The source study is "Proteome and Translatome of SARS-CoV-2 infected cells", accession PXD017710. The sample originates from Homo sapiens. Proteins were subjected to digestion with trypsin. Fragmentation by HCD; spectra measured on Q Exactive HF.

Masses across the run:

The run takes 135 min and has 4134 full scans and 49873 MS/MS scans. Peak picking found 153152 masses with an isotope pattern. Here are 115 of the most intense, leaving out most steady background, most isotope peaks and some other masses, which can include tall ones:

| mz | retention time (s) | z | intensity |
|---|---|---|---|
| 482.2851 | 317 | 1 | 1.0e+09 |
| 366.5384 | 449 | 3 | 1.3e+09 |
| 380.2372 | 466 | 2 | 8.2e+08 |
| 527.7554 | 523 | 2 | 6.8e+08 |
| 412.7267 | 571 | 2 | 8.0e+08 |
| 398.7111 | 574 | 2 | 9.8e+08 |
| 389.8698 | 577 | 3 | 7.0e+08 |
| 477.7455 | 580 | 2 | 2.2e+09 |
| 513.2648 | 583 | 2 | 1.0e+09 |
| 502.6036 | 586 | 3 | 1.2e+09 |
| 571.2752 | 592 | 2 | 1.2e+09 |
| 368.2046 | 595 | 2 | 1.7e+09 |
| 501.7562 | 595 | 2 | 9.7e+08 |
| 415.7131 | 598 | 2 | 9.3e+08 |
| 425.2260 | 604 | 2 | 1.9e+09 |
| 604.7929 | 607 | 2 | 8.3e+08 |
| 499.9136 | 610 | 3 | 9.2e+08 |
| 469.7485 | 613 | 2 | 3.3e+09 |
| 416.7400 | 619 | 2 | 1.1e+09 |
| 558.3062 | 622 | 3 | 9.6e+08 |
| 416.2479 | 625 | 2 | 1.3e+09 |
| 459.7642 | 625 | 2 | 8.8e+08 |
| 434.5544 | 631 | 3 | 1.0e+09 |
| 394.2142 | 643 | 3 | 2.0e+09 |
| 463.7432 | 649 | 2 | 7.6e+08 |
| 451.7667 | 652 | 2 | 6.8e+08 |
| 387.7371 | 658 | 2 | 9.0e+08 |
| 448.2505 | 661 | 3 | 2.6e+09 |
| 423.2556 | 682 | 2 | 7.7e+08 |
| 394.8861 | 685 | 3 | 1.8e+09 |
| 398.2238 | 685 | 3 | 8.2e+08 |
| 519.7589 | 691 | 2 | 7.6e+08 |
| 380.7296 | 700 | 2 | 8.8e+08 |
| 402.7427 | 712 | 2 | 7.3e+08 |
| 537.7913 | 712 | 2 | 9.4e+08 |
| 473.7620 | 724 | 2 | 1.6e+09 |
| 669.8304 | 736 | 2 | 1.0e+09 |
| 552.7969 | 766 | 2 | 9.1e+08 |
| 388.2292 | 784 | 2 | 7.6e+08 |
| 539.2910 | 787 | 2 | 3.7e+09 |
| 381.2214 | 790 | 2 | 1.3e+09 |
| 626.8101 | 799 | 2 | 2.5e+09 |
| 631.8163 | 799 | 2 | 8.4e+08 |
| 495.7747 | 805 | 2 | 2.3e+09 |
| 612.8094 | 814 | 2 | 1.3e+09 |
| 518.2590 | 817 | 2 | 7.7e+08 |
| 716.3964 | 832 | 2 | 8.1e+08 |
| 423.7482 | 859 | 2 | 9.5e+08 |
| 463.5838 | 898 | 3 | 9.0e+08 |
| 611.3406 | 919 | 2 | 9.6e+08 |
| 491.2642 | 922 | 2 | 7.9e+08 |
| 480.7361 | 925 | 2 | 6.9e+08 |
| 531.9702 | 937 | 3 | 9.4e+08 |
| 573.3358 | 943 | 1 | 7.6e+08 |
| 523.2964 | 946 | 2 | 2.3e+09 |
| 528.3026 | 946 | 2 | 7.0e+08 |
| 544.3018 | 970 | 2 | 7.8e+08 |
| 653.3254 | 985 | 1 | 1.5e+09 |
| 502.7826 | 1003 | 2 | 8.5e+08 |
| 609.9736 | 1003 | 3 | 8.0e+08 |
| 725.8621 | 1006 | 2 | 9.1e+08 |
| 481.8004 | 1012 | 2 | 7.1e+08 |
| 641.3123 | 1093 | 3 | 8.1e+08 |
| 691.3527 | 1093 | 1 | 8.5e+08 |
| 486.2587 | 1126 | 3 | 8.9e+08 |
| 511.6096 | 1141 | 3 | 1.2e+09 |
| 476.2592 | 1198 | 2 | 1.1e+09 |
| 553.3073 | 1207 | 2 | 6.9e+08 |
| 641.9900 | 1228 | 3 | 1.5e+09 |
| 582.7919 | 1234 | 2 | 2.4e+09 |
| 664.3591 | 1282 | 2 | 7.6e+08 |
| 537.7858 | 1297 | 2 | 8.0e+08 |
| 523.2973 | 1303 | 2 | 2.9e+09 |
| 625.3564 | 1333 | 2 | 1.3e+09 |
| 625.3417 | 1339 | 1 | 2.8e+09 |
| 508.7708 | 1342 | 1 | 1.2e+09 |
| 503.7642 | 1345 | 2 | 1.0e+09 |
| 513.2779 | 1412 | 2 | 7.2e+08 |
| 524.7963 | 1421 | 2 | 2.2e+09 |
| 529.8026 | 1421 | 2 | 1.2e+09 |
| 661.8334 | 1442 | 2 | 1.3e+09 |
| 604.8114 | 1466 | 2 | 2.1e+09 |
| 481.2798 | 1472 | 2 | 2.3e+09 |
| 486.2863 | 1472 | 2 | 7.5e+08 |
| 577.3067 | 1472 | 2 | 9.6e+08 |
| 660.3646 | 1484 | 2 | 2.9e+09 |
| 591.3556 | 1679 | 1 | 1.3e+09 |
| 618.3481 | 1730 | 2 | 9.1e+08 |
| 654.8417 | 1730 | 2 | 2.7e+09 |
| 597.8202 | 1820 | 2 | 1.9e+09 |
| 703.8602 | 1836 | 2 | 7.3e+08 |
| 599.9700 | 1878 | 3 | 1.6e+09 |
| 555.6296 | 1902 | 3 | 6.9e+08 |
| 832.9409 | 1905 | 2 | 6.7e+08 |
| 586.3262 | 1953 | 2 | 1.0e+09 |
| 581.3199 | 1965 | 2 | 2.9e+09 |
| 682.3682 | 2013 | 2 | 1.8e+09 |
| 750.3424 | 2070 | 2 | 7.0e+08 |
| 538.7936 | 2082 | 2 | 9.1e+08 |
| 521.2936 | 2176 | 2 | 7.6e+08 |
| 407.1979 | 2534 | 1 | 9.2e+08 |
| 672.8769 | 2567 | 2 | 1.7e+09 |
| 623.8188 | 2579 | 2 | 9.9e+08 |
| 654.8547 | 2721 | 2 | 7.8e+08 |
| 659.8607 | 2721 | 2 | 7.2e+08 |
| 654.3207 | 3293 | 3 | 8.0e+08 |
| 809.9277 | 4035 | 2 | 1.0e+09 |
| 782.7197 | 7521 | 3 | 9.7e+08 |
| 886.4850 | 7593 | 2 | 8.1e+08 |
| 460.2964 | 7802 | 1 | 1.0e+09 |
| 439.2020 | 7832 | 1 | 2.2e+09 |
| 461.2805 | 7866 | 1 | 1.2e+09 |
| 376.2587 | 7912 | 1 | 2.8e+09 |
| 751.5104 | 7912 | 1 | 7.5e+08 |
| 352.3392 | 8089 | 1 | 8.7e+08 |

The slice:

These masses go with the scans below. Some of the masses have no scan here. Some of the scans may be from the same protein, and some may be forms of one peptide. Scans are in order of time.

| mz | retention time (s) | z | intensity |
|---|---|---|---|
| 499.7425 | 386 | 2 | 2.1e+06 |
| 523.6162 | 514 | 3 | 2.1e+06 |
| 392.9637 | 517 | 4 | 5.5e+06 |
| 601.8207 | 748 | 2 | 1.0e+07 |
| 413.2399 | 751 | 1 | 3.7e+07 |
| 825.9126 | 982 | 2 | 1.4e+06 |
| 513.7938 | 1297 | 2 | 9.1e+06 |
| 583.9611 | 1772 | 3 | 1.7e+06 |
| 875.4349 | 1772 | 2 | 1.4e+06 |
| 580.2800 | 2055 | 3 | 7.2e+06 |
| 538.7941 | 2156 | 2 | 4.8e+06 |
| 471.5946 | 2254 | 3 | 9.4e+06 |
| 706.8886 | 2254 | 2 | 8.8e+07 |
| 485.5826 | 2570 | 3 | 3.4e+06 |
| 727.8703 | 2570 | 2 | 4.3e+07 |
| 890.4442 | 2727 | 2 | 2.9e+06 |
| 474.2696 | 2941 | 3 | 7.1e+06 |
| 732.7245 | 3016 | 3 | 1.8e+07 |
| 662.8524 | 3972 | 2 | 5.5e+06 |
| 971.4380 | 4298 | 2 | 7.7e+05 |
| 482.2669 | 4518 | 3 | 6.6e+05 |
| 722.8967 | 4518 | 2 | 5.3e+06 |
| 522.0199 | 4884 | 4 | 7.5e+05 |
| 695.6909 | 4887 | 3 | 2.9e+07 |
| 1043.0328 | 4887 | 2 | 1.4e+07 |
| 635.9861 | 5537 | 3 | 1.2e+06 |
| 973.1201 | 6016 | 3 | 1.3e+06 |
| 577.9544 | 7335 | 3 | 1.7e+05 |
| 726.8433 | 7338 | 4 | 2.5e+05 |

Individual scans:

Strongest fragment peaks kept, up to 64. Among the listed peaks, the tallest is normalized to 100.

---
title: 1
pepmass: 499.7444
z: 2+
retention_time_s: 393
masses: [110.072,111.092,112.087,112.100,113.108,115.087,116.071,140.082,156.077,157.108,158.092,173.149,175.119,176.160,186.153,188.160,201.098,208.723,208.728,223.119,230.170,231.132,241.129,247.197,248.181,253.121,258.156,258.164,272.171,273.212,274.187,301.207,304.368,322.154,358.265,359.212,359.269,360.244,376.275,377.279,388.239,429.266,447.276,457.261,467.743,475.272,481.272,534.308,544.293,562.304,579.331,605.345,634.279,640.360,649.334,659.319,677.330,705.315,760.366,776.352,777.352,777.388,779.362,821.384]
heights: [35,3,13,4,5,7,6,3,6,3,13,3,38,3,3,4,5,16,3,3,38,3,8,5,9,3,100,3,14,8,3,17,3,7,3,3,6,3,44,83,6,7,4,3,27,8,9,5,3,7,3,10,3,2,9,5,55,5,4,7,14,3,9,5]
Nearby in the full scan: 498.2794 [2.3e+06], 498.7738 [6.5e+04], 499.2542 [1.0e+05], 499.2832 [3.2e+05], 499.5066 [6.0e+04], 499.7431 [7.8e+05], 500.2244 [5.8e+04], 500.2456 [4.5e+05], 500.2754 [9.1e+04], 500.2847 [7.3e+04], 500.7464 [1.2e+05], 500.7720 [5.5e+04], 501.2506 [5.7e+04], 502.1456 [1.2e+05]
What each peak is: y1 +R = 175.119; y2 +M(ox) = 322.154; b1 +(tmt)-A = 301.207; b2 +S = 388.239; b3 +S = 475.272; b4 +S = 562.304; b5 +D = 677.330; y1-H2O = 157.108; y1-NH3 = 158.092; y2-CH4SO = 258.156; y6-CH4SO = 634.279; b3-H2O = 457.261; b4-H2O = 544.293; b5-H2O = 659.319; b6-CH4SO = 760.366; a1 = 273.212; a2 = 360.244; a3 = 447.276; a4 = 534.308; a5 = 649.334; prec-CH4SO^2 = 467.743; imm. R-NH3 = 112.087; whole tag = 230.170
Rank 1: (tmt)-ASSSDM(ox)R 0.99
Protein: Utrophin (UTRN, P46939)

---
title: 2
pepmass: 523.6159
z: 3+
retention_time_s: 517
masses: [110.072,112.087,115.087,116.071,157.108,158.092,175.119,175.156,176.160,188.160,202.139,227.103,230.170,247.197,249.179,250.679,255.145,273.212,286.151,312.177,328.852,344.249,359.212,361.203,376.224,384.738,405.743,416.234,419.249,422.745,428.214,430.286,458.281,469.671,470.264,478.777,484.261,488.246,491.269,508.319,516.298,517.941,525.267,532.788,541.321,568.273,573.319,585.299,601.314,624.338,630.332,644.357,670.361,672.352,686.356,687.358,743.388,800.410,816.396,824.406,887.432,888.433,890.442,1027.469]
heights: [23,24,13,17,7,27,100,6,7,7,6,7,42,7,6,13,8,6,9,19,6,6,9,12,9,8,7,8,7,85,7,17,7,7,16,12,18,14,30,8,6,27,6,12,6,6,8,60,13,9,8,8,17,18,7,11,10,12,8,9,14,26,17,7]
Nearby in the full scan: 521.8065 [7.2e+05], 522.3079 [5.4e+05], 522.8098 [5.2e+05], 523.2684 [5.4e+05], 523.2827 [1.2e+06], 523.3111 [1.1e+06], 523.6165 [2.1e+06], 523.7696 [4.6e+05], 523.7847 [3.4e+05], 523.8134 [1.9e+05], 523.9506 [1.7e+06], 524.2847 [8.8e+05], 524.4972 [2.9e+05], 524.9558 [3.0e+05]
What each peak is: y1 +R = 175.119; y4 +PSE = 488.246; y5 +P = 585.299; y9 = 1027.469; b4^2 = 384.738; y1-H2O = 157.108; y1-NH3 = 158.092; y2-H2O = 286.151; y5-NH3 = 568.273; b4-NH3^2 = 376.224; b5-H2O^2 = 419.249; b6-NH3^2 = 484.261; b7-NH3^2 = 532.788; b9-H2O^2 = 624.338; prec-NH3^3 = 517.941; imm. R-NH3 = 112.087; whole tag = 230.170
Rank 1: (tmt)-RRPESEPPSER 0.99
Protein: MARVEL domain-containing protein 3 (MARVELD3, Q96A59)

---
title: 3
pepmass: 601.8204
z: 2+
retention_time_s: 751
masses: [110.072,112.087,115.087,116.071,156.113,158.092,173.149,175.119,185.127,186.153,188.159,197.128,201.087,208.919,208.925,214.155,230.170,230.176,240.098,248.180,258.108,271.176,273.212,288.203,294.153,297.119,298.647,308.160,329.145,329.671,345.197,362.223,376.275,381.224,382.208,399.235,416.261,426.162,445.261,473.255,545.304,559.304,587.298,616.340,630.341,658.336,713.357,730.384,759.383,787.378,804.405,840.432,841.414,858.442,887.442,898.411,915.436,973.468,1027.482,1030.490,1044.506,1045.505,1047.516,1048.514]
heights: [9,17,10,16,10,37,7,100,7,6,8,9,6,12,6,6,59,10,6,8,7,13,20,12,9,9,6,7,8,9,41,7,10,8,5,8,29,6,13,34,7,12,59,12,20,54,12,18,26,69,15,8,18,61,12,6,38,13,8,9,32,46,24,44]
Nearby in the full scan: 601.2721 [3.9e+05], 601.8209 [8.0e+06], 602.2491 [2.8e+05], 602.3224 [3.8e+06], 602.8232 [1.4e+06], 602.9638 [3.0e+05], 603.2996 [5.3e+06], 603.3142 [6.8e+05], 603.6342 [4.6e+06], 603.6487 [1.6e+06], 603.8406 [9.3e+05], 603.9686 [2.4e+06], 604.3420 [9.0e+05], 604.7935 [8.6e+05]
What each peak is: y1 +R = 175.119; y2 +I = 288.203; y3 +Q = 416.261; y4 +E = 545.304; y5 +A = 616.340; y6 +N = 730.384; y7 +Q = 858.442; b1 +(tmt)-D = 345.197; b2 +Q = 473.255; b3 +N = 587.298; b4 +A = 658.336; b5 +E = 787.378; b6 +Q = 915.436; y1-NH3 = 158.092; y2-NH3 = 271.176; y3-NH3 = 399.235; y6-NH3 = 713.357; y7-H2O = 840.432; y7-NH3 = 841.414; b6-NH3 = 898.411; a2 = 445.261; a3 = 559.304; a4 = 630.341; a5 = 759.383; a6 = 887.442; AE internal = 201.087; EQ-H2O internal = 240.098; EQ internal = 258.108; AEQ internal = 329.145; imm. R-NH3 = 112.087; whole tag = 230.170
Rank 1: (tmt)-DQNAEQIR 0.99
Protein: Translocation protein SEC63 homolog (SEC63, Q9UGP8)

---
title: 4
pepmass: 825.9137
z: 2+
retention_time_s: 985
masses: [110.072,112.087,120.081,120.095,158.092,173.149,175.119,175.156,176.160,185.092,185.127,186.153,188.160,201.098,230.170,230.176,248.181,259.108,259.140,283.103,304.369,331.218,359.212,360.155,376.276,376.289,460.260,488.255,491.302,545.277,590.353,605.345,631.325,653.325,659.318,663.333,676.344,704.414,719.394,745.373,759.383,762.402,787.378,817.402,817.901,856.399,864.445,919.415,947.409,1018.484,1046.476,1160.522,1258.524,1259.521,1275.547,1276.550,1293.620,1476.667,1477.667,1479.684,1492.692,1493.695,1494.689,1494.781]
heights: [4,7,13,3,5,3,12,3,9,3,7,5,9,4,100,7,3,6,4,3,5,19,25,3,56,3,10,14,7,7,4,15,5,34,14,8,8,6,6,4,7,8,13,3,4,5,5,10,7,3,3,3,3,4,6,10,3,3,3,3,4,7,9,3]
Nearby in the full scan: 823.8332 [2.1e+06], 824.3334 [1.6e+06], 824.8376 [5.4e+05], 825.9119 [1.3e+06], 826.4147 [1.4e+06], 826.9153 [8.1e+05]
What each peak is: y1 +K(tmt) = 376.276; y2 +D = 491.302; y3 +N = 605.345; y4 +V = 704.414; y5 +C(cam) = 864.445; b1 +(tmt)-E = 359.212; b2 +E = 488.255; b3 +G = 545.277; b4 +N = 659.318; b5 +Q = 787.378; b6 +C(cam) = 947.409; b7 +V = 1046.476; b8 +N = 1160.522; b9 +D = 1275.547; b9-NH3 = 1258.524; a1 = 331.218; a2 = 460.260; a4 = 631.325; a5 = 759.383; a6 = 919.415; a7 = 1018.484; prec-NH3^2 = 817.402; whole tag = 230.170; prec-NH3^2 13C = 817.901; b9-NH3 13C = 1259.521
Rank 1: (tmt)-EEGNQC(cam)VNDK(tmt) 0.99
Protein: Sperm-associated antigen 1 (SPAG1, Q07617)

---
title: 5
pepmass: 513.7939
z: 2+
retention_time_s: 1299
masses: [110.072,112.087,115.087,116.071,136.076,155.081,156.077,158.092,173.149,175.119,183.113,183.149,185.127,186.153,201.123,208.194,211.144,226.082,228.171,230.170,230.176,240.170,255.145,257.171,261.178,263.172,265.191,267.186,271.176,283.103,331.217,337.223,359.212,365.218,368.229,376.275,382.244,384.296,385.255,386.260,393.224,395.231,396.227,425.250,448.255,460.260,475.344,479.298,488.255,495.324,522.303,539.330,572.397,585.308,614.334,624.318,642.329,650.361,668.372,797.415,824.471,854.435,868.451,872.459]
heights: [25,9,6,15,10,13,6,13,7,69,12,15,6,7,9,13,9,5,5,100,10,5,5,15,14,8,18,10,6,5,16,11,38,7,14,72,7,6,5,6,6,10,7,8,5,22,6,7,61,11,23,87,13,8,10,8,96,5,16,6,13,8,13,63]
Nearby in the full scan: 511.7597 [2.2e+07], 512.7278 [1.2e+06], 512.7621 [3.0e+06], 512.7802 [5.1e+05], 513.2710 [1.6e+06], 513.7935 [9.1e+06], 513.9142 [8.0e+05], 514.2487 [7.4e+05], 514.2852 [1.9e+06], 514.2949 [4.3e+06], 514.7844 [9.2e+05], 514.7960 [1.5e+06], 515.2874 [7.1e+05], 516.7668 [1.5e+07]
What each peak is: y1 +R = 175.119; y3 +PL = 385.255; y5 +PG = 539.330; y6 +E = 668.372; b1 +(tmt)-E = 359.212; b2 +E = 488.255; b3 +P = 585.308; b4 +G = 642.329; y1-NH3 = 158.092; y2-NH3 = 271.176; y3-NH3 = 368.229; y4-NH3 = 425.250; y5-NH3 = 522.303; y6-H2O = 650.361; b4-H2O = 624.318; a1 = 331.217; a2 = 460.260; a4 = 614.334; PG internal = 155.081; PL-CO internal = 183.149; PL internal = 211.144; PGPL internal = 365.218; imm. R-NH3 = 112.087; whole tag = 230.170
Rank 1: (tmt)-EEPGPLR 0.99
Protein: Endonuclease III-like protein 1 (NTHL1, P78549)

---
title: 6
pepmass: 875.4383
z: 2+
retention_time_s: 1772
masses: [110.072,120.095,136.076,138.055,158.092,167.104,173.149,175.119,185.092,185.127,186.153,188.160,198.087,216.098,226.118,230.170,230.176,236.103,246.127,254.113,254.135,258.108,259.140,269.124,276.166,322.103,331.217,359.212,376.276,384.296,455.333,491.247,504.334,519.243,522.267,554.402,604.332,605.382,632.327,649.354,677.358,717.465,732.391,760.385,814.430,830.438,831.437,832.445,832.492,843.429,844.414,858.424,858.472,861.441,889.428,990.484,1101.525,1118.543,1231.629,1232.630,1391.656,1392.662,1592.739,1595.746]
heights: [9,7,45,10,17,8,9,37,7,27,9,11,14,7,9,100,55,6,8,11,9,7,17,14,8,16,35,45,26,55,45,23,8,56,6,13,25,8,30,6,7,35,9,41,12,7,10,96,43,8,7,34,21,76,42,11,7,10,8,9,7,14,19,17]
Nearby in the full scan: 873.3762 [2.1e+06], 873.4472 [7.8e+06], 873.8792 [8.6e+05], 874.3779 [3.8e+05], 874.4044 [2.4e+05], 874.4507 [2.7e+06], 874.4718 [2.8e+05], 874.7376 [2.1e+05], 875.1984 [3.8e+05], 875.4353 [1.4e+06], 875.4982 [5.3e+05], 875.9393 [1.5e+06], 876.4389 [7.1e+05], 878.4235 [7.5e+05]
What each peak is: y1 +R = 175.119; y2 +T = 276.166; y6 = 677.358; y8 +PS = 861.441; y9 +E = 990.484; y10 +Q = 1118.543; y11 +I = 1231.629; y12 +C(cam) = 1391.656; b1 +(tmt)-E = 359.212; b2 +C(cam) = 519.243; b3 +I = 632.327; b4 +Q = 760.385; b5 +E = 889.428; y1-NH3 = 158.092; y2-NH3 = 259.140; y8-H2O = 843.429; y8-NH3 = 844.414; y10-NH3 = 1101.525; a1 = 331.217; a2 = 491.247; a3 = 604.332; a4 = 732.391; whole tag = 230.170; y11 13C = 1232.630
Rank 1: (tmt)-EC(cam)IQEPSSVSQTR 0.99
Protein: Utrophin (UTRN, P46939)

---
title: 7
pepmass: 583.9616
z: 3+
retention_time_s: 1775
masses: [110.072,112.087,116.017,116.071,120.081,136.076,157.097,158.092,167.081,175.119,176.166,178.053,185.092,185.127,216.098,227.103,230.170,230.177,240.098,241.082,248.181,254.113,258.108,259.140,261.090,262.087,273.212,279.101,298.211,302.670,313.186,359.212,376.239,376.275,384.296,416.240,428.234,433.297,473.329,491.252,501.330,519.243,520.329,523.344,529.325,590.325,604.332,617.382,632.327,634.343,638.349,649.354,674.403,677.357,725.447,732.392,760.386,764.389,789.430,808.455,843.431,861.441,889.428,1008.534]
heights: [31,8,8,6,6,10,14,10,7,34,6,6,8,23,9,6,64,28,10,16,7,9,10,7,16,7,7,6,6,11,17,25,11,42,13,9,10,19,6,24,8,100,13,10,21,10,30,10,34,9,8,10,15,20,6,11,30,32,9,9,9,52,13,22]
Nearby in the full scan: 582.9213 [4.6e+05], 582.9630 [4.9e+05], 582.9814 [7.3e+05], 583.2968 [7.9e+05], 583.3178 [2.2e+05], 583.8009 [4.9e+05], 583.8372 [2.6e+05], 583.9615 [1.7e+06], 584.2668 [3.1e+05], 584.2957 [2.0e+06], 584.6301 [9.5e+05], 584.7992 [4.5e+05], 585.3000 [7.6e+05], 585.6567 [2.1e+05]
Same neutral mass as scan 6, in a different charge state and at about the same time. Recurring here: that scan's b1, b2, b3, b4, b5, y1, y6 and y8.
What each peak is: y1 +R = 175.119; y4 +SQT = 491.252; y5 +V = 590.325; y6 +S = 677.357; y7 +S = 764.389; y8 +P = 861.441; b1 +(tmt)-E = 359.212; b2 +C(cam) = 519.243; b3 +I = 632.327; b4 +Q = 760.386; b5 +E = 889.428; y1-NH3 = 158.092; y2-NH3 = 259.140; y8-H2O = 843.431; a3 = 604.332; a4 = 732.392; PS-CO internal = 157.097; PS-H2O internal = 167.081; PS internal = 185.092; SQ internal = 216.098; EP internal = 227.103; QE-H2O internal = 240.098; QE internal = 258.108; imm. R-NH3 = 112.087; whole tag = 230.170
Rank 1: (tmt)-EC(cam)IQEPSSVSQTR 0.99
Protein: Utrophin (UTRN, P46939)

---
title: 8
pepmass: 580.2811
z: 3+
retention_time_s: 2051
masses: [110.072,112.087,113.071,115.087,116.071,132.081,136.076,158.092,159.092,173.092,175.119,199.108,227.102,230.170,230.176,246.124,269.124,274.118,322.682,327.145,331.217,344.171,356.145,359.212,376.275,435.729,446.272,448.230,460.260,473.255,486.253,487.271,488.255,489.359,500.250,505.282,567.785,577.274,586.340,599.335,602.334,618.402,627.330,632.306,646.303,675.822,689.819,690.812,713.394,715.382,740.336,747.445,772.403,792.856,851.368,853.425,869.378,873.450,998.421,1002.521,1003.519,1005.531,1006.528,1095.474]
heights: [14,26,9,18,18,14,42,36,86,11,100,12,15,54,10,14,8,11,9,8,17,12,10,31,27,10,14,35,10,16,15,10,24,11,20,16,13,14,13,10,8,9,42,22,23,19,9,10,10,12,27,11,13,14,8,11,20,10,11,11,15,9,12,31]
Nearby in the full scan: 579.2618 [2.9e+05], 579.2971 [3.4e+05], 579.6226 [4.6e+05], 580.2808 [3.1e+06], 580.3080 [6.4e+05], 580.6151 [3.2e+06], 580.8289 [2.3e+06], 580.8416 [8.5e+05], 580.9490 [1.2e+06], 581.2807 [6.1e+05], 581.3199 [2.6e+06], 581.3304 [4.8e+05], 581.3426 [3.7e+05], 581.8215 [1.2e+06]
What each peak is: y1 +R = 175.119; y3 +SW = 448.230; y4 +E = 577.274; y5 +Y = 740.336; y6 +E = 869.378; y7 +E = 998.421; y8 +P = 1095.474; y10^2 +ER = 690.812; b1 +(tmt)-E = 359.212; b2 +E = 488.255; b3^2 +R = 322.682; b5^2 +PE = 435.729; b6^2 +E = 500.250; b8^2 +YE = 646.303; b9^2 +S = 689.819; y1-NH3 = 158.092; y2-NH3 = 344.171; y6-H2O = 851.368; b3-NH3 = 627.330; b5-NH3 = 853.425; a1 = 331.217; a2 = 460.260; PE-CO internal = 199.108; PE internal = 227.102; SW-CO internal = 246.124; SW internal = 274.118; PEE internal = 356.145; imm. R-NH3 = 112.087; imm. Y = 136.076; imm. W = 159.092; whole tag = 230.170
Rank 1: (tmt)-EERPEEYESWR 0.99
Protein: Elongin-A (ELOA, Q14241)

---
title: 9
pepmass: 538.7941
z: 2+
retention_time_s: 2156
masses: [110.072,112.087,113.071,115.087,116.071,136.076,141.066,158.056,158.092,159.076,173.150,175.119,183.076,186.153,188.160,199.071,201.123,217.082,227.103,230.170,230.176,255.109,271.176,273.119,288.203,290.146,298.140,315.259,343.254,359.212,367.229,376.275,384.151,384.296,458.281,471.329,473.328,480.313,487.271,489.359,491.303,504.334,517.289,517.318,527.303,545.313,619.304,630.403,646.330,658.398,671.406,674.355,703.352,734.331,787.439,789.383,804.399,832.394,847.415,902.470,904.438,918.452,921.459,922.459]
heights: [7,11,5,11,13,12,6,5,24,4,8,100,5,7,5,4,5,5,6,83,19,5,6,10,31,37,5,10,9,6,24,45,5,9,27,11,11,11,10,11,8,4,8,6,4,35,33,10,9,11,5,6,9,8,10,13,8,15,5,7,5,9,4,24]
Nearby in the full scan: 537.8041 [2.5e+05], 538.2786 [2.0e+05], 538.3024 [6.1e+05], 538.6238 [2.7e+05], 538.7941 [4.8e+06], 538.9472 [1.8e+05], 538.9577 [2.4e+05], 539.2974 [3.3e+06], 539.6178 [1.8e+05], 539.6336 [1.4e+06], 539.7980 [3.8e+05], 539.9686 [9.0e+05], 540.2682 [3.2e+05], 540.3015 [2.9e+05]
What each peak is: y1 +R = 175.119; y2 +D = 290.146; y5 +SIE = 619.304; y6 +D = 734.331; b1 +(tmt)-I = 343.254; b2 +D = 458.281; b3 +S = 545.313; b4 +I = 658.398; b5 +E = 787.439; b6 +D = 902.470; y1-NH3 = 158.092; y2-NH3 = 273.119; b3-H2O = 527.303; a1 = 315.259; a3 = 517.318; a4 = 630.403; imm. R-NH3 = 112.087; whole tag = 230.170
Rank 1: (tmt)-IDSIEDR 0.98
Protein: FAS-associated death domain protein (FADD, Q13158)

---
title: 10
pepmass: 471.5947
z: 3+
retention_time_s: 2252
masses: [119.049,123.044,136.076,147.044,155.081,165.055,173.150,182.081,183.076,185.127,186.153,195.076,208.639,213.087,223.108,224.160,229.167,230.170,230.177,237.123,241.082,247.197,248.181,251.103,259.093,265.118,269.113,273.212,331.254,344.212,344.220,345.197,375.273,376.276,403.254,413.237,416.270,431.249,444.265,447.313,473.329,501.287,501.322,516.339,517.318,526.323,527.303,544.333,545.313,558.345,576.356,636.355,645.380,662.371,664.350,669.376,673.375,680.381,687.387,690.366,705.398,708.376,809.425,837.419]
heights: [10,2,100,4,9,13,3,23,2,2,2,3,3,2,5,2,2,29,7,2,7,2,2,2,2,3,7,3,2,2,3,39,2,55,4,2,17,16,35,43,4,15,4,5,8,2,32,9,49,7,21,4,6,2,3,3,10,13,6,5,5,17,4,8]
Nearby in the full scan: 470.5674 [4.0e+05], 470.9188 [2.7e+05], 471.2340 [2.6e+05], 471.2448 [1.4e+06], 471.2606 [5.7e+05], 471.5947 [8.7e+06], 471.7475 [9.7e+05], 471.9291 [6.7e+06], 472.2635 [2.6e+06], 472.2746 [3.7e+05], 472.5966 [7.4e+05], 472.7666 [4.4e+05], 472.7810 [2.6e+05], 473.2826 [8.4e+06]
What each peak is: y1 +K(tmt) = 376.276; y2 +A = 447.313; y2^2 = 224.160; y3 +E = 576.356; y4 +E = 705.398; b1 +(tmt)-D = 345.197; b2 +V = 444.265; b3 +T = 545.313; b4 +Y = 708.376; b5 +E = 837.419; y3-H2O = 558.345; y4-H2O = 687.387; b3-H2O = 527.303; b4-H2O = 690.366; a2 = 416.270; a3 = 517.318; a4 = 680.381; a5 = 809.425; TY-CO internal = 237.123; EE-H2O internal = 241.082; EE internal = 259.093; TY internal = 265.118; imm. Y = 136.076; whole tag = 230.170
Rank 1: (tmt)-DVTYEEAK(tmt) 0.99
Protein: Ras-related protein Rab-14 (RAB14, P61106)

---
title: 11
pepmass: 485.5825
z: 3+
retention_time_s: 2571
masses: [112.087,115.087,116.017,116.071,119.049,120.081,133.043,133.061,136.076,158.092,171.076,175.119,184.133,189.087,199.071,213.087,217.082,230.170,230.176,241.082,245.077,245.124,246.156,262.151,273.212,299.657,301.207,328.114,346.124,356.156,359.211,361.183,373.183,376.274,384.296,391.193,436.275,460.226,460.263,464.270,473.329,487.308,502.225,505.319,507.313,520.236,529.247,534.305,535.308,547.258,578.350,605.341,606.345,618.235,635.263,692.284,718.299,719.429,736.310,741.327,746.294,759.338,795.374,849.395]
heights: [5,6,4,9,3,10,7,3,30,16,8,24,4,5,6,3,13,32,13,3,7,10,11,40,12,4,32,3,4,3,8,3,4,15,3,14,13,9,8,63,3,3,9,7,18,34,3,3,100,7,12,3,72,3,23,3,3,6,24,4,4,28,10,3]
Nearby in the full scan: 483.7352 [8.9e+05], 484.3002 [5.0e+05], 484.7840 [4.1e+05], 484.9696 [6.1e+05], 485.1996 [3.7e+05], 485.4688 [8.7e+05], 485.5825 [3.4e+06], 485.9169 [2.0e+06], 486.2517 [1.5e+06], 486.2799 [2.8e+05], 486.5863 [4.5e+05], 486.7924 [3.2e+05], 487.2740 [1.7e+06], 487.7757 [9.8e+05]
What each peak is: y1 +R = 175.119; y2 +S = 262.151; y3 +E = 391.193; y4 +E = 520.236; y5 +D = 635.263; y6 +T = 736.310; y7 +L = 849.395; b1 +(tmt)-A = 301.207; b2 +Y = 464.270; b3 +A = 535.308; b4 +A = 606.345; b5 +L = 719.429; y1-NH3 = 158.092; y2-NH3 = 245.124; y3-H2O = 373.183; y4-H2O = 502.225; y5-NH3 = 618.235; y6-H2O = 718.299; a1 = 273.212; a2 = 436.275; a3 = 507.313; a4 = 578.350; TD-CO internal = 189.087; TD-H2O internal = 199.071; TD internal = 217.082; DE internal = 245.077; TDE-H2O internal = 328.114; TDE internal = 346.124; imm. R-NH3 = 112.087; imm. Y = 136.076; whole tag = 230.170
Rank 1: (tmt)-AYAALTDEESR 0.99
Protein: Translocation protein SEC63 homolog (SEC63, Q9UGP8)

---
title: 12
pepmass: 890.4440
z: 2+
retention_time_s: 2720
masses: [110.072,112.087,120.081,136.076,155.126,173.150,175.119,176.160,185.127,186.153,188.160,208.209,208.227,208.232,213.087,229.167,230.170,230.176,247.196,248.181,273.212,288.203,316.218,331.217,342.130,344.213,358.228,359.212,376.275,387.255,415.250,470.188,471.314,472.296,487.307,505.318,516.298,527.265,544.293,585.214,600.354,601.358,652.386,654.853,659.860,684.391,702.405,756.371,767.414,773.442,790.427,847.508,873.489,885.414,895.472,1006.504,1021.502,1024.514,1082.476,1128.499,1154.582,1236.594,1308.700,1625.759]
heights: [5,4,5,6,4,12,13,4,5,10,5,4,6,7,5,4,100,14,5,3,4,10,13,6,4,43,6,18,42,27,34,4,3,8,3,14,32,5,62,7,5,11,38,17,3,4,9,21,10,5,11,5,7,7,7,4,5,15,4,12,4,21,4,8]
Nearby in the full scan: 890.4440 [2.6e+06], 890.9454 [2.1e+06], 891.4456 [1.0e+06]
What each peak is: y1 +K(tmt) = 376.275; y2 +E = 505.318; y3 +F = 652.386; y4 +D = 767.414; y5 +Q = 895.472; y6 +E = 1024.514; y8 +PD = 1236.594; b1 +(tmt)-N = 344.213; b2 +A = 415.250; b3 +E = 544.293; b5 +PD = 756.371; b6 +E = 885.414; b8 +QD = 1128.499; y2-H2O = 487.307; y6-H2O = 1006.504; b3-NH3 = 527.265; a1 = 316.218; a2 = 387.255; a3 = 516.298; PD internal = 213.087; EPD internal = 342.130; PDEQ internal = 470.188; PDEQD internal = 585.214; imm. F = 120.081; whole tag = 230.170
Rank 1: (tmt)-NAEPDEQDFEK(tmt) 0.99
Protein: Elongin-A (ELOA, Q14241)

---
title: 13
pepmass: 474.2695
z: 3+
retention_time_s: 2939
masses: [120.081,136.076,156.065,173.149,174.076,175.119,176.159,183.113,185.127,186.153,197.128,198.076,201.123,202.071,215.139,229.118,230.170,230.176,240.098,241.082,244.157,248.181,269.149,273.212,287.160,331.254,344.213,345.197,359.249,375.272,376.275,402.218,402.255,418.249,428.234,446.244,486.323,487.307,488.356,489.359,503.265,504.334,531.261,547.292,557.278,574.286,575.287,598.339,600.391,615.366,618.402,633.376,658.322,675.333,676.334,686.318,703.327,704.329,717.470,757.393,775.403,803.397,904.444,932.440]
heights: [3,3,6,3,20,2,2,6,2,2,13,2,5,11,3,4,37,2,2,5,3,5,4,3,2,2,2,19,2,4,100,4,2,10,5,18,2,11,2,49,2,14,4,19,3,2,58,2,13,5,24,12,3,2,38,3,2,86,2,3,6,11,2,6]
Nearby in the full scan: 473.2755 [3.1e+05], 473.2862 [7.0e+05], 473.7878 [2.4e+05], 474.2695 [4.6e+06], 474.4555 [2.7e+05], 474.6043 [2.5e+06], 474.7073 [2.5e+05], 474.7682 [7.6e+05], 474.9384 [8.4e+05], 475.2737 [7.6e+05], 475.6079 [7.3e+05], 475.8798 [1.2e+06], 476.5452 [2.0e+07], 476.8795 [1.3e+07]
What each peak is: y1 +K(tmt) = 376.275; y2 +L = 489.359; y3 +E = 618.402; y4 +V = 717.470; b1 +(tmt)-D = 345.197; b2 +T = 446.244; b3 +E = 575.287; b4 +E = 704.329; b5 +V = 803.397; b6 +E = 932.440; y1-NH3 = 359.249; y3-H2O = 600.391; b2-H2O = 428.234; b3-H2O = 557.278; b4-H2O = 686.318; a2 = 418.249; a3 = 547.292; a4 = 676.334; a5 = 775.403; a6 = 904.444; EV-CO internal = 201.123; EV internal = 229.118; whole tag = 230.170
Rank 1: (tmt)-DTEEVELK(tmt) 0.99
Protein: Translocation protein SEC63 homolog (SEC63, Q9UGP8)

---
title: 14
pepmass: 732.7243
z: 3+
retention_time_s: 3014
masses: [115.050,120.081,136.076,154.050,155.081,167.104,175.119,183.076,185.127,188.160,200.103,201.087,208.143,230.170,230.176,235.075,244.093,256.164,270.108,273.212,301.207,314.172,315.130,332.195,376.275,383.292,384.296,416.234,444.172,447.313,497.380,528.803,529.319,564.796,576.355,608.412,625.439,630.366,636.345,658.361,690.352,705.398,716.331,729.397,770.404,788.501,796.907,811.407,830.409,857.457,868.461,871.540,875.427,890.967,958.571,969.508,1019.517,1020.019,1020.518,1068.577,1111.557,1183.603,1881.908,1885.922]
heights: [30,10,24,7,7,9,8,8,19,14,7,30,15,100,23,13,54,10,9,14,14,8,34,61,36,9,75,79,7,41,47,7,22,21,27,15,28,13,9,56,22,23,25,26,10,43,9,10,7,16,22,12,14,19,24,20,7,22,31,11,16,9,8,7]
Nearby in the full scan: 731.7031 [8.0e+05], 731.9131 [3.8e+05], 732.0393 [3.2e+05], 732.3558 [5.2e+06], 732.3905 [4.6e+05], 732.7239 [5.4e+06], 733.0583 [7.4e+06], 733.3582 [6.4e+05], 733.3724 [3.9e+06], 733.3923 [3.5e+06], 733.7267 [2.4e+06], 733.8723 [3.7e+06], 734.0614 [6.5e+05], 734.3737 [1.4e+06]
Compared with scan 10, this peptide measures about 783.39 Da heavier. Recurring here: that scan's y1, y2, y3 and y4.
What each peak is: y1 +K(tmt) = 376.275; y2 +A = 447.313; y3 +E = 576.355; y4 +E = 705.398; y5 +Y = 868.461; y6 +T = 969.508; y7 +V = 1068.577; y8 +D = 1183.603; y13^2 = 890.967; b1 +(tmt)-A = 301.207; b2 +D = 416.234; b3 +L = 529.319; b4 +E = 658.361; b5 +A = 729.397; b6 +Q = 857.457; b8^2 +RD = 564.796; b13^2 = 875.427; b8-NH3 = 1111.557; a1 = 273.212; a4 = 630.366; LEA internal = 314.172; imm. Y = 136.076; whole tag = 230.170
Rank 1: (tmt)-ADLEAQRDVTYEEAK(tmt) 0.99
Protein: Ras-related protein Rab-14 (RAB14, P61106)

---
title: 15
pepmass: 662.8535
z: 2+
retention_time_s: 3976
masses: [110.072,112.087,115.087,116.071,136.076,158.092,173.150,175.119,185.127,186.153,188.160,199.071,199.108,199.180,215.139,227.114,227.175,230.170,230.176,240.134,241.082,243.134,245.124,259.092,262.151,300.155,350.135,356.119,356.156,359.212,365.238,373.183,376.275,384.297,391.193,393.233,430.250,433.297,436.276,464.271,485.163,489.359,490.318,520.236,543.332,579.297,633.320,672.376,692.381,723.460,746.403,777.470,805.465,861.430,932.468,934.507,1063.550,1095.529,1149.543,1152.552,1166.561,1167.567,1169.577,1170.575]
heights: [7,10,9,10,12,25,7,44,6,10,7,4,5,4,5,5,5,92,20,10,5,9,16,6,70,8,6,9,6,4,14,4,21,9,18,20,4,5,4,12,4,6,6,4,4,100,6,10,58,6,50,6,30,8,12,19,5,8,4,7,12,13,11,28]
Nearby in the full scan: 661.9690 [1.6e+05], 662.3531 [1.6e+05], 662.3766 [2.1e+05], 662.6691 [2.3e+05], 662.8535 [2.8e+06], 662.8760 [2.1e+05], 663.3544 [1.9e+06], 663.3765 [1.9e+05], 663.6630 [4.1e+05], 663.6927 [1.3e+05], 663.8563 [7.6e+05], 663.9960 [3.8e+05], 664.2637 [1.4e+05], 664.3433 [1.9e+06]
What each peak is: y1 +R = 175.119; y2 +S = 262.151; y3 +E = 391.193; y4 +E = 520.236; y5 +L = 633.320; y6 +L = 746.403; y7 +D = 861.430; y8 +A = 932.468; b1 +(tmt)-Y = 393.233; b2 +A = 464.271; b3 +D = 579.297; b4 +L = 692.381; b5 +L = 805.465; b6 +E = 934.507; b7 +E = 1063.550; y1-NH3 = 158.092; y2-NH3 = 245.124; y3-H2O = 373.183; a1 = 365.238; a2 = 436.276; a5 = 777.470; LL-CO internal = 199.180; LE-CO internal = 215.139; LL internal = 227.175; EE-H2O internal = 241.082; LE internal = 243.134; EE internal = 259.092; ADL internal = 300.155; imm. R-NH3 = 112.087; imm. Y = 136.076; whole tag = 230.170
Rank 1: (tmt)-YADLLEESR 0.99
Protein: Gamma-taxilin (TXLNG, Q9NUQ3)

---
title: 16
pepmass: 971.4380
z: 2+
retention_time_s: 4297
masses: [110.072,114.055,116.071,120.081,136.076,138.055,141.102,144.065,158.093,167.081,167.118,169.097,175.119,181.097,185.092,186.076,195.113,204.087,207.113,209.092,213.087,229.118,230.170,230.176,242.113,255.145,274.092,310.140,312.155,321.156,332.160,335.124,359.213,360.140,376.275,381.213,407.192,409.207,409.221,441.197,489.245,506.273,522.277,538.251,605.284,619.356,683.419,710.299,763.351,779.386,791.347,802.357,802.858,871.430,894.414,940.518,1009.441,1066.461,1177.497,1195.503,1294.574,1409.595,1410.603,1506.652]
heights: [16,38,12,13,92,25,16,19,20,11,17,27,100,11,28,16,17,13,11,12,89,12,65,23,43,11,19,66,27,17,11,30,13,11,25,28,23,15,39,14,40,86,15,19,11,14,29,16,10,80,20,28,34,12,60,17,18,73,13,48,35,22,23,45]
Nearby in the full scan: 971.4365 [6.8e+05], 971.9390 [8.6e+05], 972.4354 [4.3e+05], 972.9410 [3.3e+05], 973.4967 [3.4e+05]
What each peak is: y1 +R = 175.119; y3 +AY = 409.221; y4 +P = 506.273; y5 +L = 619.356; y6 +C(cam) = 779.386; y7 +D = 894.414; y8 +D = 1009.441; y9 +G = 1066.461; y10 +E = 1195.503; y11 +V = 1294.574; y12 +D = 1409.595; y13 +P = 1506.652; y14^2 +P = 802.357; b1 +(ac)-A = 114.055; b2 +Q = 242.113; y1-NH3 = 158.093; y4-NH3 = 489.245; y10-H2O = 1177.497; b3-H2O = 321.156; PA-CO internal = 141.102; PP-CO internal = 167.118; PA internal = 169.097; PD-CO internal = 185.092; PP internal = 195.113; PD internal = 213.087; VE internal = 229.118; PPD internal = 310.140; PDV internal = 312.155; PAY internal = 332.160; PPPD internal = 407.192; PPDV internal = 409.207; PDVE internal = 441.197; PPDVE internal = 538.251; imm. Y = 136.076; y14^2 13C = 802.858; y12 13C = 1410.603
Rank 1: (ac)-AQPPPDVEGDDC(cam)LPAYR 0.99
Protein: Peroxisomal 2,4-dienoyl-CoA reductase [(3E)-enoyl-CoA-producing] (DECR2, Q9NUI1)

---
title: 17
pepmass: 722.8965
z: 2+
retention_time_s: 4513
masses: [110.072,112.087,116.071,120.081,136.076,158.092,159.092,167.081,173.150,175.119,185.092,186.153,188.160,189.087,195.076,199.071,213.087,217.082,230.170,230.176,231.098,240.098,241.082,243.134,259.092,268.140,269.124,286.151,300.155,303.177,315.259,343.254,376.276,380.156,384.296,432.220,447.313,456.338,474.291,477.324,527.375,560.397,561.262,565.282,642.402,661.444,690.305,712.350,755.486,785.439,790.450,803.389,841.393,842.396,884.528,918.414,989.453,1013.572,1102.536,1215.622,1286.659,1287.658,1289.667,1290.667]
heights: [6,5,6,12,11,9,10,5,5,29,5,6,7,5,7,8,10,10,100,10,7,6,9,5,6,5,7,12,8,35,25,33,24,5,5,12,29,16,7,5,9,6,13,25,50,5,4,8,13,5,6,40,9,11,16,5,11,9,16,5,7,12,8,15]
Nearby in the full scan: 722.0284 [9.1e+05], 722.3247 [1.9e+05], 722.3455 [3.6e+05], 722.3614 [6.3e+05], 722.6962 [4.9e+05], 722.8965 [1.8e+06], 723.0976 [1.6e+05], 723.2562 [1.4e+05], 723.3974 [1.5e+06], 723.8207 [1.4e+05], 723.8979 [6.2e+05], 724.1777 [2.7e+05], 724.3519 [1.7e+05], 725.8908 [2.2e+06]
What each peak is: y1 +R = 175.119; y2 +Q = 303.177; y3 +E = 432.220; y4 +E = 561.262; y5 +E = 690.305; y6 +L = 803.389; y7 +D = 918.414; y8 +A = 989.453; y9 +I = 1102.536; b1 +(tmt)-I = 343.254; b2 +I = 456.338; b3 +A = 527.375; b4 +D = 642.402; b5 +L = 755.486; b6 +E = 884.528; b7 +E = 1013.572; y1-NH3 = 158.092; y2-NH3 = 286.151; a1 = 315.259; EE-CO internal = 231.098; EE-H2O internal = 241.082; LE internal = 243.134; EE internal = 259.092; IAD internal = 300.155; imm. R-NH3 = 112.087; whole tag = 230.170
Rank 1: (tmt)-IIADLEEEQR 0.99
Protein: Utrophin (UTRN, P46939)
Probable co-eluting peptide: (tmt)-GYDFESETDTETIAK(tmt)/3 at m/z 722.03, with y1 = 376.276; y2 = 447.313; y3 = 560.397; b3 = 565.282; y4 = 661.444; b4 = 712.350; b5 = 841.393

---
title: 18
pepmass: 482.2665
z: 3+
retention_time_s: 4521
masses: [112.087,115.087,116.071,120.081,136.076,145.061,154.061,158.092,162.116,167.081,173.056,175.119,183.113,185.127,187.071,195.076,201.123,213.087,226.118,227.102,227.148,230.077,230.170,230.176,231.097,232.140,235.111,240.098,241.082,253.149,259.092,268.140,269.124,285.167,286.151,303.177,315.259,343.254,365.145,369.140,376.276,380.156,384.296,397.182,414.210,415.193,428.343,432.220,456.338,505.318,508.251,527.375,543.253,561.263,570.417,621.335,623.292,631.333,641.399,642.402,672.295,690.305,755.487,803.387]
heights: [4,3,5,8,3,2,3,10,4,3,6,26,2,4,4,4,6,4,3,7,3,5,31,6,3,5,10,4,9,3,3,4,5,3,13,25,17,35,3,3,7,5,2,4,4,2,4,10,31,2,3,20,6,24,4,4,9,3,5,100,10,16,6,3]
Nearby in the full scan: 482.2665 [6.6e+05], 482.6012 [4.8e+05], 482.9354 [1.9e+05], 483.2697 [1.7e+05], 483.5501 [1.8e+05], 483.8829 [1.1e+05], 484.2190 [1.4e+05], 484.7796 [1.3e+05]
Same neutral mass as scan 17, at another charge and at about the same time. The peaks in common include scan 17's b4, b5, y1, y2, y3, y4, y5 and y6.
What each peak is: y1 +R = 175.119; y2 +Q = 303.177; y3 +E = 432.220; y4 +E = 561.263; y5 +E = 690.305; y6 +L = 803.387; b1 +(tmt)-I = 343.254; b2 +I = 456.338; b3 +A = 527.375; b4 +D = 642.402; b5 +L = 755.487; y1-NH3 = 158.092; y2-H2O = 285.167; y2-NH3 = 286.151; y3-H2O = 414.210; y3-NH3 = 415.193; y4-H2O = 543.253; y5-H2O = 672.295; a1 = 315.259; a2 = 428.343; IA internal = 185.127; AD internal = 187.071; EE-CO internal = 231.097; EE-H2O internal = 241.082; EE internal = 259.092; imm. R-NH3 = 112.087; whole tag = 230.170
Rank 1: (tmt)-IIADLEEEQR 0.99
Protein: Utrophin (UTRN, P46939)

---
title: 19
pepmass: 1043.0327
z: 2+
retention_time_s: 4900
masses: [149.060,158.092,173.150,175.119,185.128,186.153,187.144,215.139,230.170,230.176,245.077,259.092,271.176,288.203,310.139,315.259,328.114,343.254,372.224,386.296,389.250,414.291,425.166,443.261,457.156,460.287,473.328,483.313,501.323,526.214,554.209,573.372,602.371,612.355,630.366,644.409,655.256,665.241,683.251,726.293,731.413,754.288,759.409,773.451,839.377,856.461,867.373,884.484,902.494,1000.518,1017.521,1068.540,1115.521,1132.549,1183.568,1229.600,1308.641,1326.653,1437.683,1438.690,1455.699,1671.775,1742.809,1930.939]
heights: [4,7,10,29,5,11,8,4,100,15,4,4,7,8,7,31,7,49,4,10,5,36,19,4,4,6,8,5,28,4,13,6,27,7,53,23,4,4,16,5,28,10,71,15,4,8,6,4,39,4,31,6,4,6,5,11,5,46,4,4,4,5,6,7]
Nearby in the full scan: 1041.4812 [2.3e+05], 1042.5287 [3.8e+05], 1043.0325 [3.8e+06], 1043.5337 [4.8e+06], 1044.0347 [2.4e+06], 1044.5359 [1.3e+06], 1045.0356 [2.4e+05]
What each peak is: y1 +R = 175.119; y2 +I = 288.203; y3 +T = 389.250; y4 +A = 460.287; y5 +L = 573.372; y6 +A = 644.409; y7 +E = 773.451; y8 +E = 902.494; y9 +D = 1017.521; y10 +D = 1132.549; y11 +P = 1229.600; y12 +P = 1326.653; y13 +E = 1455.699; y15 +SE = 1671.775; y16 +A = 1742.809; b1 +(tmt)-L = 343.254; b2 +A = 414.291; b3 +S = 501.323; b4 +E = 630.366; b5 +E = 759.409; b6 +P = 856.461; b8 +PD = 1068.540; b9 +D = 1183.568; y1-NH3 = 158.092; y2-NH3 = 271.176; y3-NH3 = 372.224; y4-NH3 = 443.261; y8-H2O = 884.484; y10-NH3 = 1115.521; y12-H2O = 1308.641; y13-H2O = 1437.683; b3-H2O = 483.313; b4-H2O = 612.355; a1 = 315.259; a2 = 386.296; a3 = 473.328; a4 = 602.371; a5 = 731.413; AL internal = 185.128; TI-CO internal = 187.144; TI internal = 215.139; DE internal = 245.077; EE internal = 259.092; PPD internal = 310.139; PDD internal = 328.114; PPDD internal = 425.166; PDDE internal = 457.156; PPDDE internal = 554.209; PPDDEE internal = 683.251; whole tag = 230.170; y13-H2O 13C = 1438.690
Rank 1: (tmt)-LASEEPPDDEEALATIR 0.99
Protein: Ataxin-10 (ATXN10, Q9UBB4)

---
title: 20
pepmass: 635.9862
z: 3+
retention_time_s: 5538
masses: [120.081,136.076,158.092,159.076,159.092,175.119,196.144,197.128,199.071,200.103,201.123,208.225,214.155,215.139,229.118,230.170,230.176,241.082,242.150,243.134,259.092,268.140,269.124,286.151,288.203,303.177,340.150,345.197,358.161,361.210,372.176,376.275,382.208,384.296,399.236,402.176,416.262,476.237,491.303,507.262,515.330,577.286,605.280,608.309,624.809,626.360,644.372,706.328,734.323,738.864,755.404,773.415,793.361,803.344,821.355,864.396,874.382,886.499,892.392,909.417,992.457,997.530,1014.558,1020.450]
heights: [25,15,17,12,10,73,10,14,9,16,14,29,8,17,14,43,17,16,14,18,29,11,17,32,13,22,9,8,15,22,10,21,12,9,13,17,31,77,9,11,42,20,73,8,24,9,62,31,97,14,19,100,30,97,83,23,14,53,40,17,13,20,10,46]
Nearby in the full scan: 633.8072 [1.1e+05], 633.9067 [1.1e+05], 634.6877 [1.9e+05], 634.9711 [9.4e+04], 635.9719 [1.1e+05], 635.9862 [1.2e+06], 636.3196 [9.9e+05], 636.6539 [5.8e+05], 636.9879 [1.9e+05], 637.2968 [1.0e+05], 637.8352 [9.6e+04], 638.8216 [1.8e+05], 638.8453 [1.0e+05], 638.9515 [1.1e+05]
What each peak is: y1 +R = 175.119; y2 +Q = 303.177; y3 +L = 416.262; y4 +V = 515.330; y5 +E = 644.372; y6 +E = 773.415; y7 +I = 886.499; y8 +Q = 1014.558; b1 +(tmt)-M = 361.210; b2 +D = 476.237; b3 +E = 605.280; b4 +E = 734.323; b5 +S = 821.355; b6 +A = 892.392; b7 +Q = 1020.450; y1-NH3 = 158.092; y2-NH3 = 286.151; y3-NH3 = 399.236; y5-H2O = 626.360; y6-H2O = 755.404; y8-NH3 = 997.530; b5-H2O = 803.344; b6-H2O = 874.382; a3 = 577.286; a4 = 706.328; a5 = 793.361; a6 = 864.396; a7 = 992.457; SA internal = 159.076; AQ internal = 200.103; EV-CO internal = 201.123; QI-CO internal = 214.155; IE-CO internal = 215.139; EV internal = 229.118; EE-H2O internal = 241.082; QI internal = 242.150; IE internal = 243.134; EE internal = 259.092; EEV-H2O internal = 340.150; EEV internal = 358.161; IEE internal = 372.176; whole tag = 230.170
Rank 1: (tmt)-MDEESAQIEEVLQR 0.99
Protein: Utrophin (UTRN, P46939)

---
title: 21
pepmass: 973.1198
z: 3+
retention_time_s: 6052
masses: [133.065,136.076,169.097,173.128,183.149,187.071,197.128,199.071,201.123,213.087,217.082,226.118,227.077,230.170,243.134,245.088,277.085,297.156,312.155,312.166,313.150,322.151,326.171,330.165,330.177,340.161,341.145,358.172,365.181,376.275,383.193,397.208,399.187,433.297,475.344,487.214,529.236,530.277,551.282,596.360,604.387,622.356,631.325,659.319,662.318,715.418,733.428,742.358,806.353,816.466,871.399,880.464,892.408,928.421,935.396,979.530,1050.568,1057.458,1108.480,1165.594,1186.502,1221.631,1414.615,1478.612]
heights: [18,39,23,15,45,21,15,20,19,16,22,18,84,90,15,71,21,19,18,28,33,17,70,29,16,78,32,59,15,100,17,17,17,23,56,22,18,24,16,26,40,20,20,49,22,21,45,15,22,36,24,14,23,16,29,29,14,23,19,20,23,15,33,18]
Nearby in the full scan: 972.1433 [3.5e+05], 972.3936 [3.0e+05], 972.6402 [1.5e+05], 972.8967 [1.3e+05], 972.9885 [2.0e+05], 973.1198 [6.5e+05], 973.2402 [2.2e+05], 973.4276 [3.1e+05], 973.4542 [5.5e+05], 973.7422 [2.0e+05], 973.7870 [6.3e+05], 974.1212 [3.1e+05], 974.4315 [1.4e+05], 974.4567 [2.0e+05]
What each peak is: y1 +K(tmt) = 376.275; y2 +V = 475.344; y3 +E = 604.387; y4 +E = 733.428; y5 +M(ox) = 880.464; b3 +(tmt)-EGN = 530.277; b4 +E = 659.319; b5 +M(ox) = 806.353; b6 +E = 935.396; b11 = 1478.612; y4-H2O = 715.418; y5-CH4SO = 816.466; y6-CH4SO = 979.530; y7-CH4SO = 1050.568; y8-CH4SO = 1165.594; b5-CH4SO = 742.358; b6-CH4SO = 871.399; b7-CH4SO = 928.421; b8-CH4SO = 1057.458; b9-CH4SO = 1186.502; b11-CH4SO = 1414.615; a4 = 631.325; LDP internal = 326.171; PLDA internal = 397.208; imm. Y = 136.076; whole tag = 230.170
Rank 1: (tmt)-EGNEM(ox)EGEELDPLDAYM(ox)EEVK(tmt) 0.99
Protein: Probable ATP-dependent RNA helicase DDX46 (DDX46, Q7L014)

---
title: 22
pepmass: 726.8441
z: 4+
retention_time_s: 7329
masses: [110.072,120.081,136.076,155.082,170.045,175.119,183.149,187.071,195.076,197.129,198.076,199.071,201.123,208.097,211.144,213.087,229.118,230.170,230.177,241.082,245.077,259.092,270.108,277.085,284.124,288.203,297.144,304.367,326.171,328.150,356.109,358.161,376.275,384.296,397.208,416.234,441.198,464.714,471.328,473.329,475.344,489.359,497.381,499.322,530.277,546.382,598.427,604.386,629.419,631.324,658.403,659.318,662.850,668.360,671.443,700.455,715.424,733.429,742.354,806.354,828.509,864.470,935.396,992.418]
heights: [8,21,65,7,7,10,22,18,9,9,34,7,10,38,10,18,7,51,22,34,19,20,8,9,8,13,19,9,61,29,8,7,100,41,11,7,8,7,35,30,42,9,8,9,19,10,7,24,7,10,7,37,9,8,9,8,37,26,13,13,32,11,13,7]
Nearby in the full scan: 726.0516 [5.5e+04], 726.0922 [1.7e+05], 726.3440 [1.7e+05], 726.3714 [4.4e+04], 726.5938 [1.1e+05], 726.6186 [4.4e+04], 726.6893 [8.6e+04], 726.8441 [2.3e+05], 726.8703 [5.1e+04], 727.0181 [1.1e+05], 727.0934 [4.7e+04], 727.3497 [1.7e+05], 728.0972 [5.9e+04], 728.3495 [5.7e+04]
What each peak is: y1 +K(tmt) = 376.275; y2 +V = 475.344; y3 +E = 604.386; y4 +E = 733.429; y5 +M = 864.470; b2 +(tmt)-EG = 416.234; b3 +N = 530.277; b4 +E = 659.318; b5 +M(ox) = 806.354; b6 +E = 935.396; b7 +G = 992.418; y4-H2O = 715.424; b5-CH4SO = 742.354; a4 = 631.324; LDP internal = 326.171; ELD internal = 358.161; PLDA internal = 397.208; DPLD internal = 441.198; imm. Y = 136.076; whole tag = 230.170
Rank 1: (tmt)-EGNEM(ox)EGEELDPLDAYMEEVK(tmt) at M+3 0.99
Protein: Probable ATP-dependent RNA helicase DDX46 (DDX46, Q7L014)

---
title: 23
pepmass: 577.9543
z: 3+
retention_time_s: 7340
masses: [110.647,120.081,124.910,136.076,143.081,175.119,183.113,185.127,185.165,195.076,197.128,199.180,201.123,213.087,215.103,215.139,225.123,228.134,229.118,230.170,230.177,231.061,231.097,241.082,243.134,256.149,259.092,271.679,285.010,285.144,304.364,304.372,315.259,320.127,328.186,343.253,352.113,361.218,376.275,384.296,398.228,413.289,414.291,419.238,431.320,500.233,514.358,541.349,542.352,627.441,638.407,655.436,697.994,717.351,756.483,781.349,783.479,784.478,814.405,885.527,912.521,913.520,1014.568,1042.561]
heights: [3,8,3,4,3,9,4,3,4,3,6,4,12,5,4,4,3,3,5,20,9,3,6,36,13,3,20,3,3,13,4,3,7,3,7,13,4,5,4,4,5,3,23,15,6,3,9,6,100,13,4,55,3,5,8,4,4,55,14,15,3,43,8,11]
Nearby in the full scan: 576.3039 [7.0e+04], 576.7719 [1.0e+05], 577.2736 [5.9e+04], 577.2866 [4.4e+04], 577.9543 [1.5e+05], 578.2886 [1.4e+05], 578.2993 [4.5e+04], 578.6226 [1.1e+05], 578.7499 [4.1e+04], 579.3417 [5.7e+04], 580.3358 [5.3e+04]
What each peak is: -
Rank 1: no reliable match

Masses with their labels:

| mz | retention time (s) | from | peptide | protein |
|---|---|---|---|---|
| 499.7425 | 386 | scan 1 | (tmt)-ASSSDM(ox)R | UTRN |
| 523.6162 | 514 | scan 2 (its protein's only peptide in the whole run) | (tmt)-RRPESEPPSER | MARVELD3 (rests on one peptide) |
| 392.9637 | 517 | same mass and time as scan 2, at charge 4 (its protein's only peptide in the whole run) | (tmt)-RRPESEPPSER | MARVELD3 (rests on one peptide) |
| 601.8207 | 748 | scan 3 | (tmt)-DQNAEQIR | SEC63 |
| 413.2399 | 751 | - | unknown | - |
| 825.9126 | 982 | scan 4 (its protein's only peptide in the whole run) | (tmt)-EEGNQC(cam)VNDK(tmt) | SPAG1 (rests on one peptide) |
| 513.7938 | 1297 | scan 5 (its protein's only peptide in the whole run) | (tmt)-EEPGPLR | NTHL1 (rests on one peptide) |
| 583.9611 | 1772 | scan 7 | (tmt)-EC(cam)IQEPSSVSQTR | UTRN |
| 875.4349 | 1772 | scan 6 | (tmt)-EC(cam)IQEPSSVSQTR | UTRN |
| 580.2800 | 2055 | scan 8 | (tmt)-EERPEEYESWR | ELOA |
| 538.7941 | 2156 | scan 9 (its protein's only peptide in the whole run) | (tmt)-IDSIEDR | FADD (rests on one peptide) |
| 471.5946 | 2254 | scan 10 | (tmt)-DVTYEEAK(tmt) | RAB14 |
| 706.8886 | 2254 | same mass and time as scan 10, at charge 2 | (tmt)-DVTYEEAK(tmt) | RAB14 |
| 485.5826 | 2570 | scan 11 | (tmt)-AYAALTDEESR | SEC63 |
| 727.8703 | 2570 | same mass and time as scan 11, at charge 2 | (tmt)-AYAALTDEESR | SEC63 |
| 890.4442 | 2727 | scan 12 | (tmt)-NAEPDEQDFEK(tmt) | ELOA |
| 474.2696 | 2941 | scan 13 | (tmt)-DTEEVELK(tmt) | SEC63 |
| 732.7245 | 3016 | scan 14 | (tmt)-ADLEAQRDVTYEEAK(tmt) | RAB14 |
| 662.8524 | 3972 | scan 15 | (tmt)-YADLLEESR | TXLNG |
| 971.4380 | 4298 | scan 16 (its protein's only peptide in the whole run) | (ac)-AQPPPDVEGDDC(cam)LPAYR | DECR2 (rests on one peptide) |
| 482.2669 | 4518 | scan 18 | (tmt)-IIADLEEEQR | UTRN |
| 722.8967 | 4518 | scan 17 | (tmt)-IIADLEEEQR | UTRN |
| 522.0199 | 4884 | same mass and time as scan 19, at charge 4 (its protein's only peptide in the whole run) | (tmt)-LASEEPPDDEEALATIR | ATXN10 (rests on one peptide) |
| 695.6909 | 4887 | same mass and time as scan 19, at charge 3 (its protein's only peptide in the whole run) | (tmt)-LASEEPPDDEEALATIR | ATXN10 (rests on one peptide) |
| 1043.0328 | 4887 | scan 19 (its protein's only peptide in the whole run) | (tmt)-LASEEPPDDEEALATIR | ATXN10 (rests on one peptide) |
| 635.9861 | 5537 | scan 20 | (tmt)-MDEESAQIEEVLQR | UTRN |
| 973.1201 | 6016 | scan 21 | (tmt)-EGNEM(ox)EGEELDPLDAYM(ox)EEVK(tmt) | DDX46 |
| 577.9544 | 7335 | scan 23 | unknown | - |
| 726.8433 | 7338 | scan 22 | (tmt)-EGNEM(ox)EGEELDPLDAYMEEVK(tmt) at M+3 | DDX46 |

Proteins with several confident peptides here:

- Scans 1, 6, 7, 17, 18 and 20: 4 peptides of Utrophin (UTRN, P46939). These scans cover residues 1802-1815, 2184-2196, 2297-2303 and 3266-3275 of its 3433 residues.
- Scans 3, 11 and 13: 3 peptides of Translocation protein SEC63 homolog (SEC63, Q9UGP8). These scans cover residues 38-45, 148-158 and 675-682 of its 760 residues.
- Scans 8 and 12: 2 peptides of Elongin-A (ELOA, Q14241). These scans cover residues 81-91 and 617-627 of its 772 residues.
- Scans 10 and 14: 2 peptides of Ras-related protein Rab-14 (RAB14, P61106). These scans cover residues 126-140 of its 215 residues.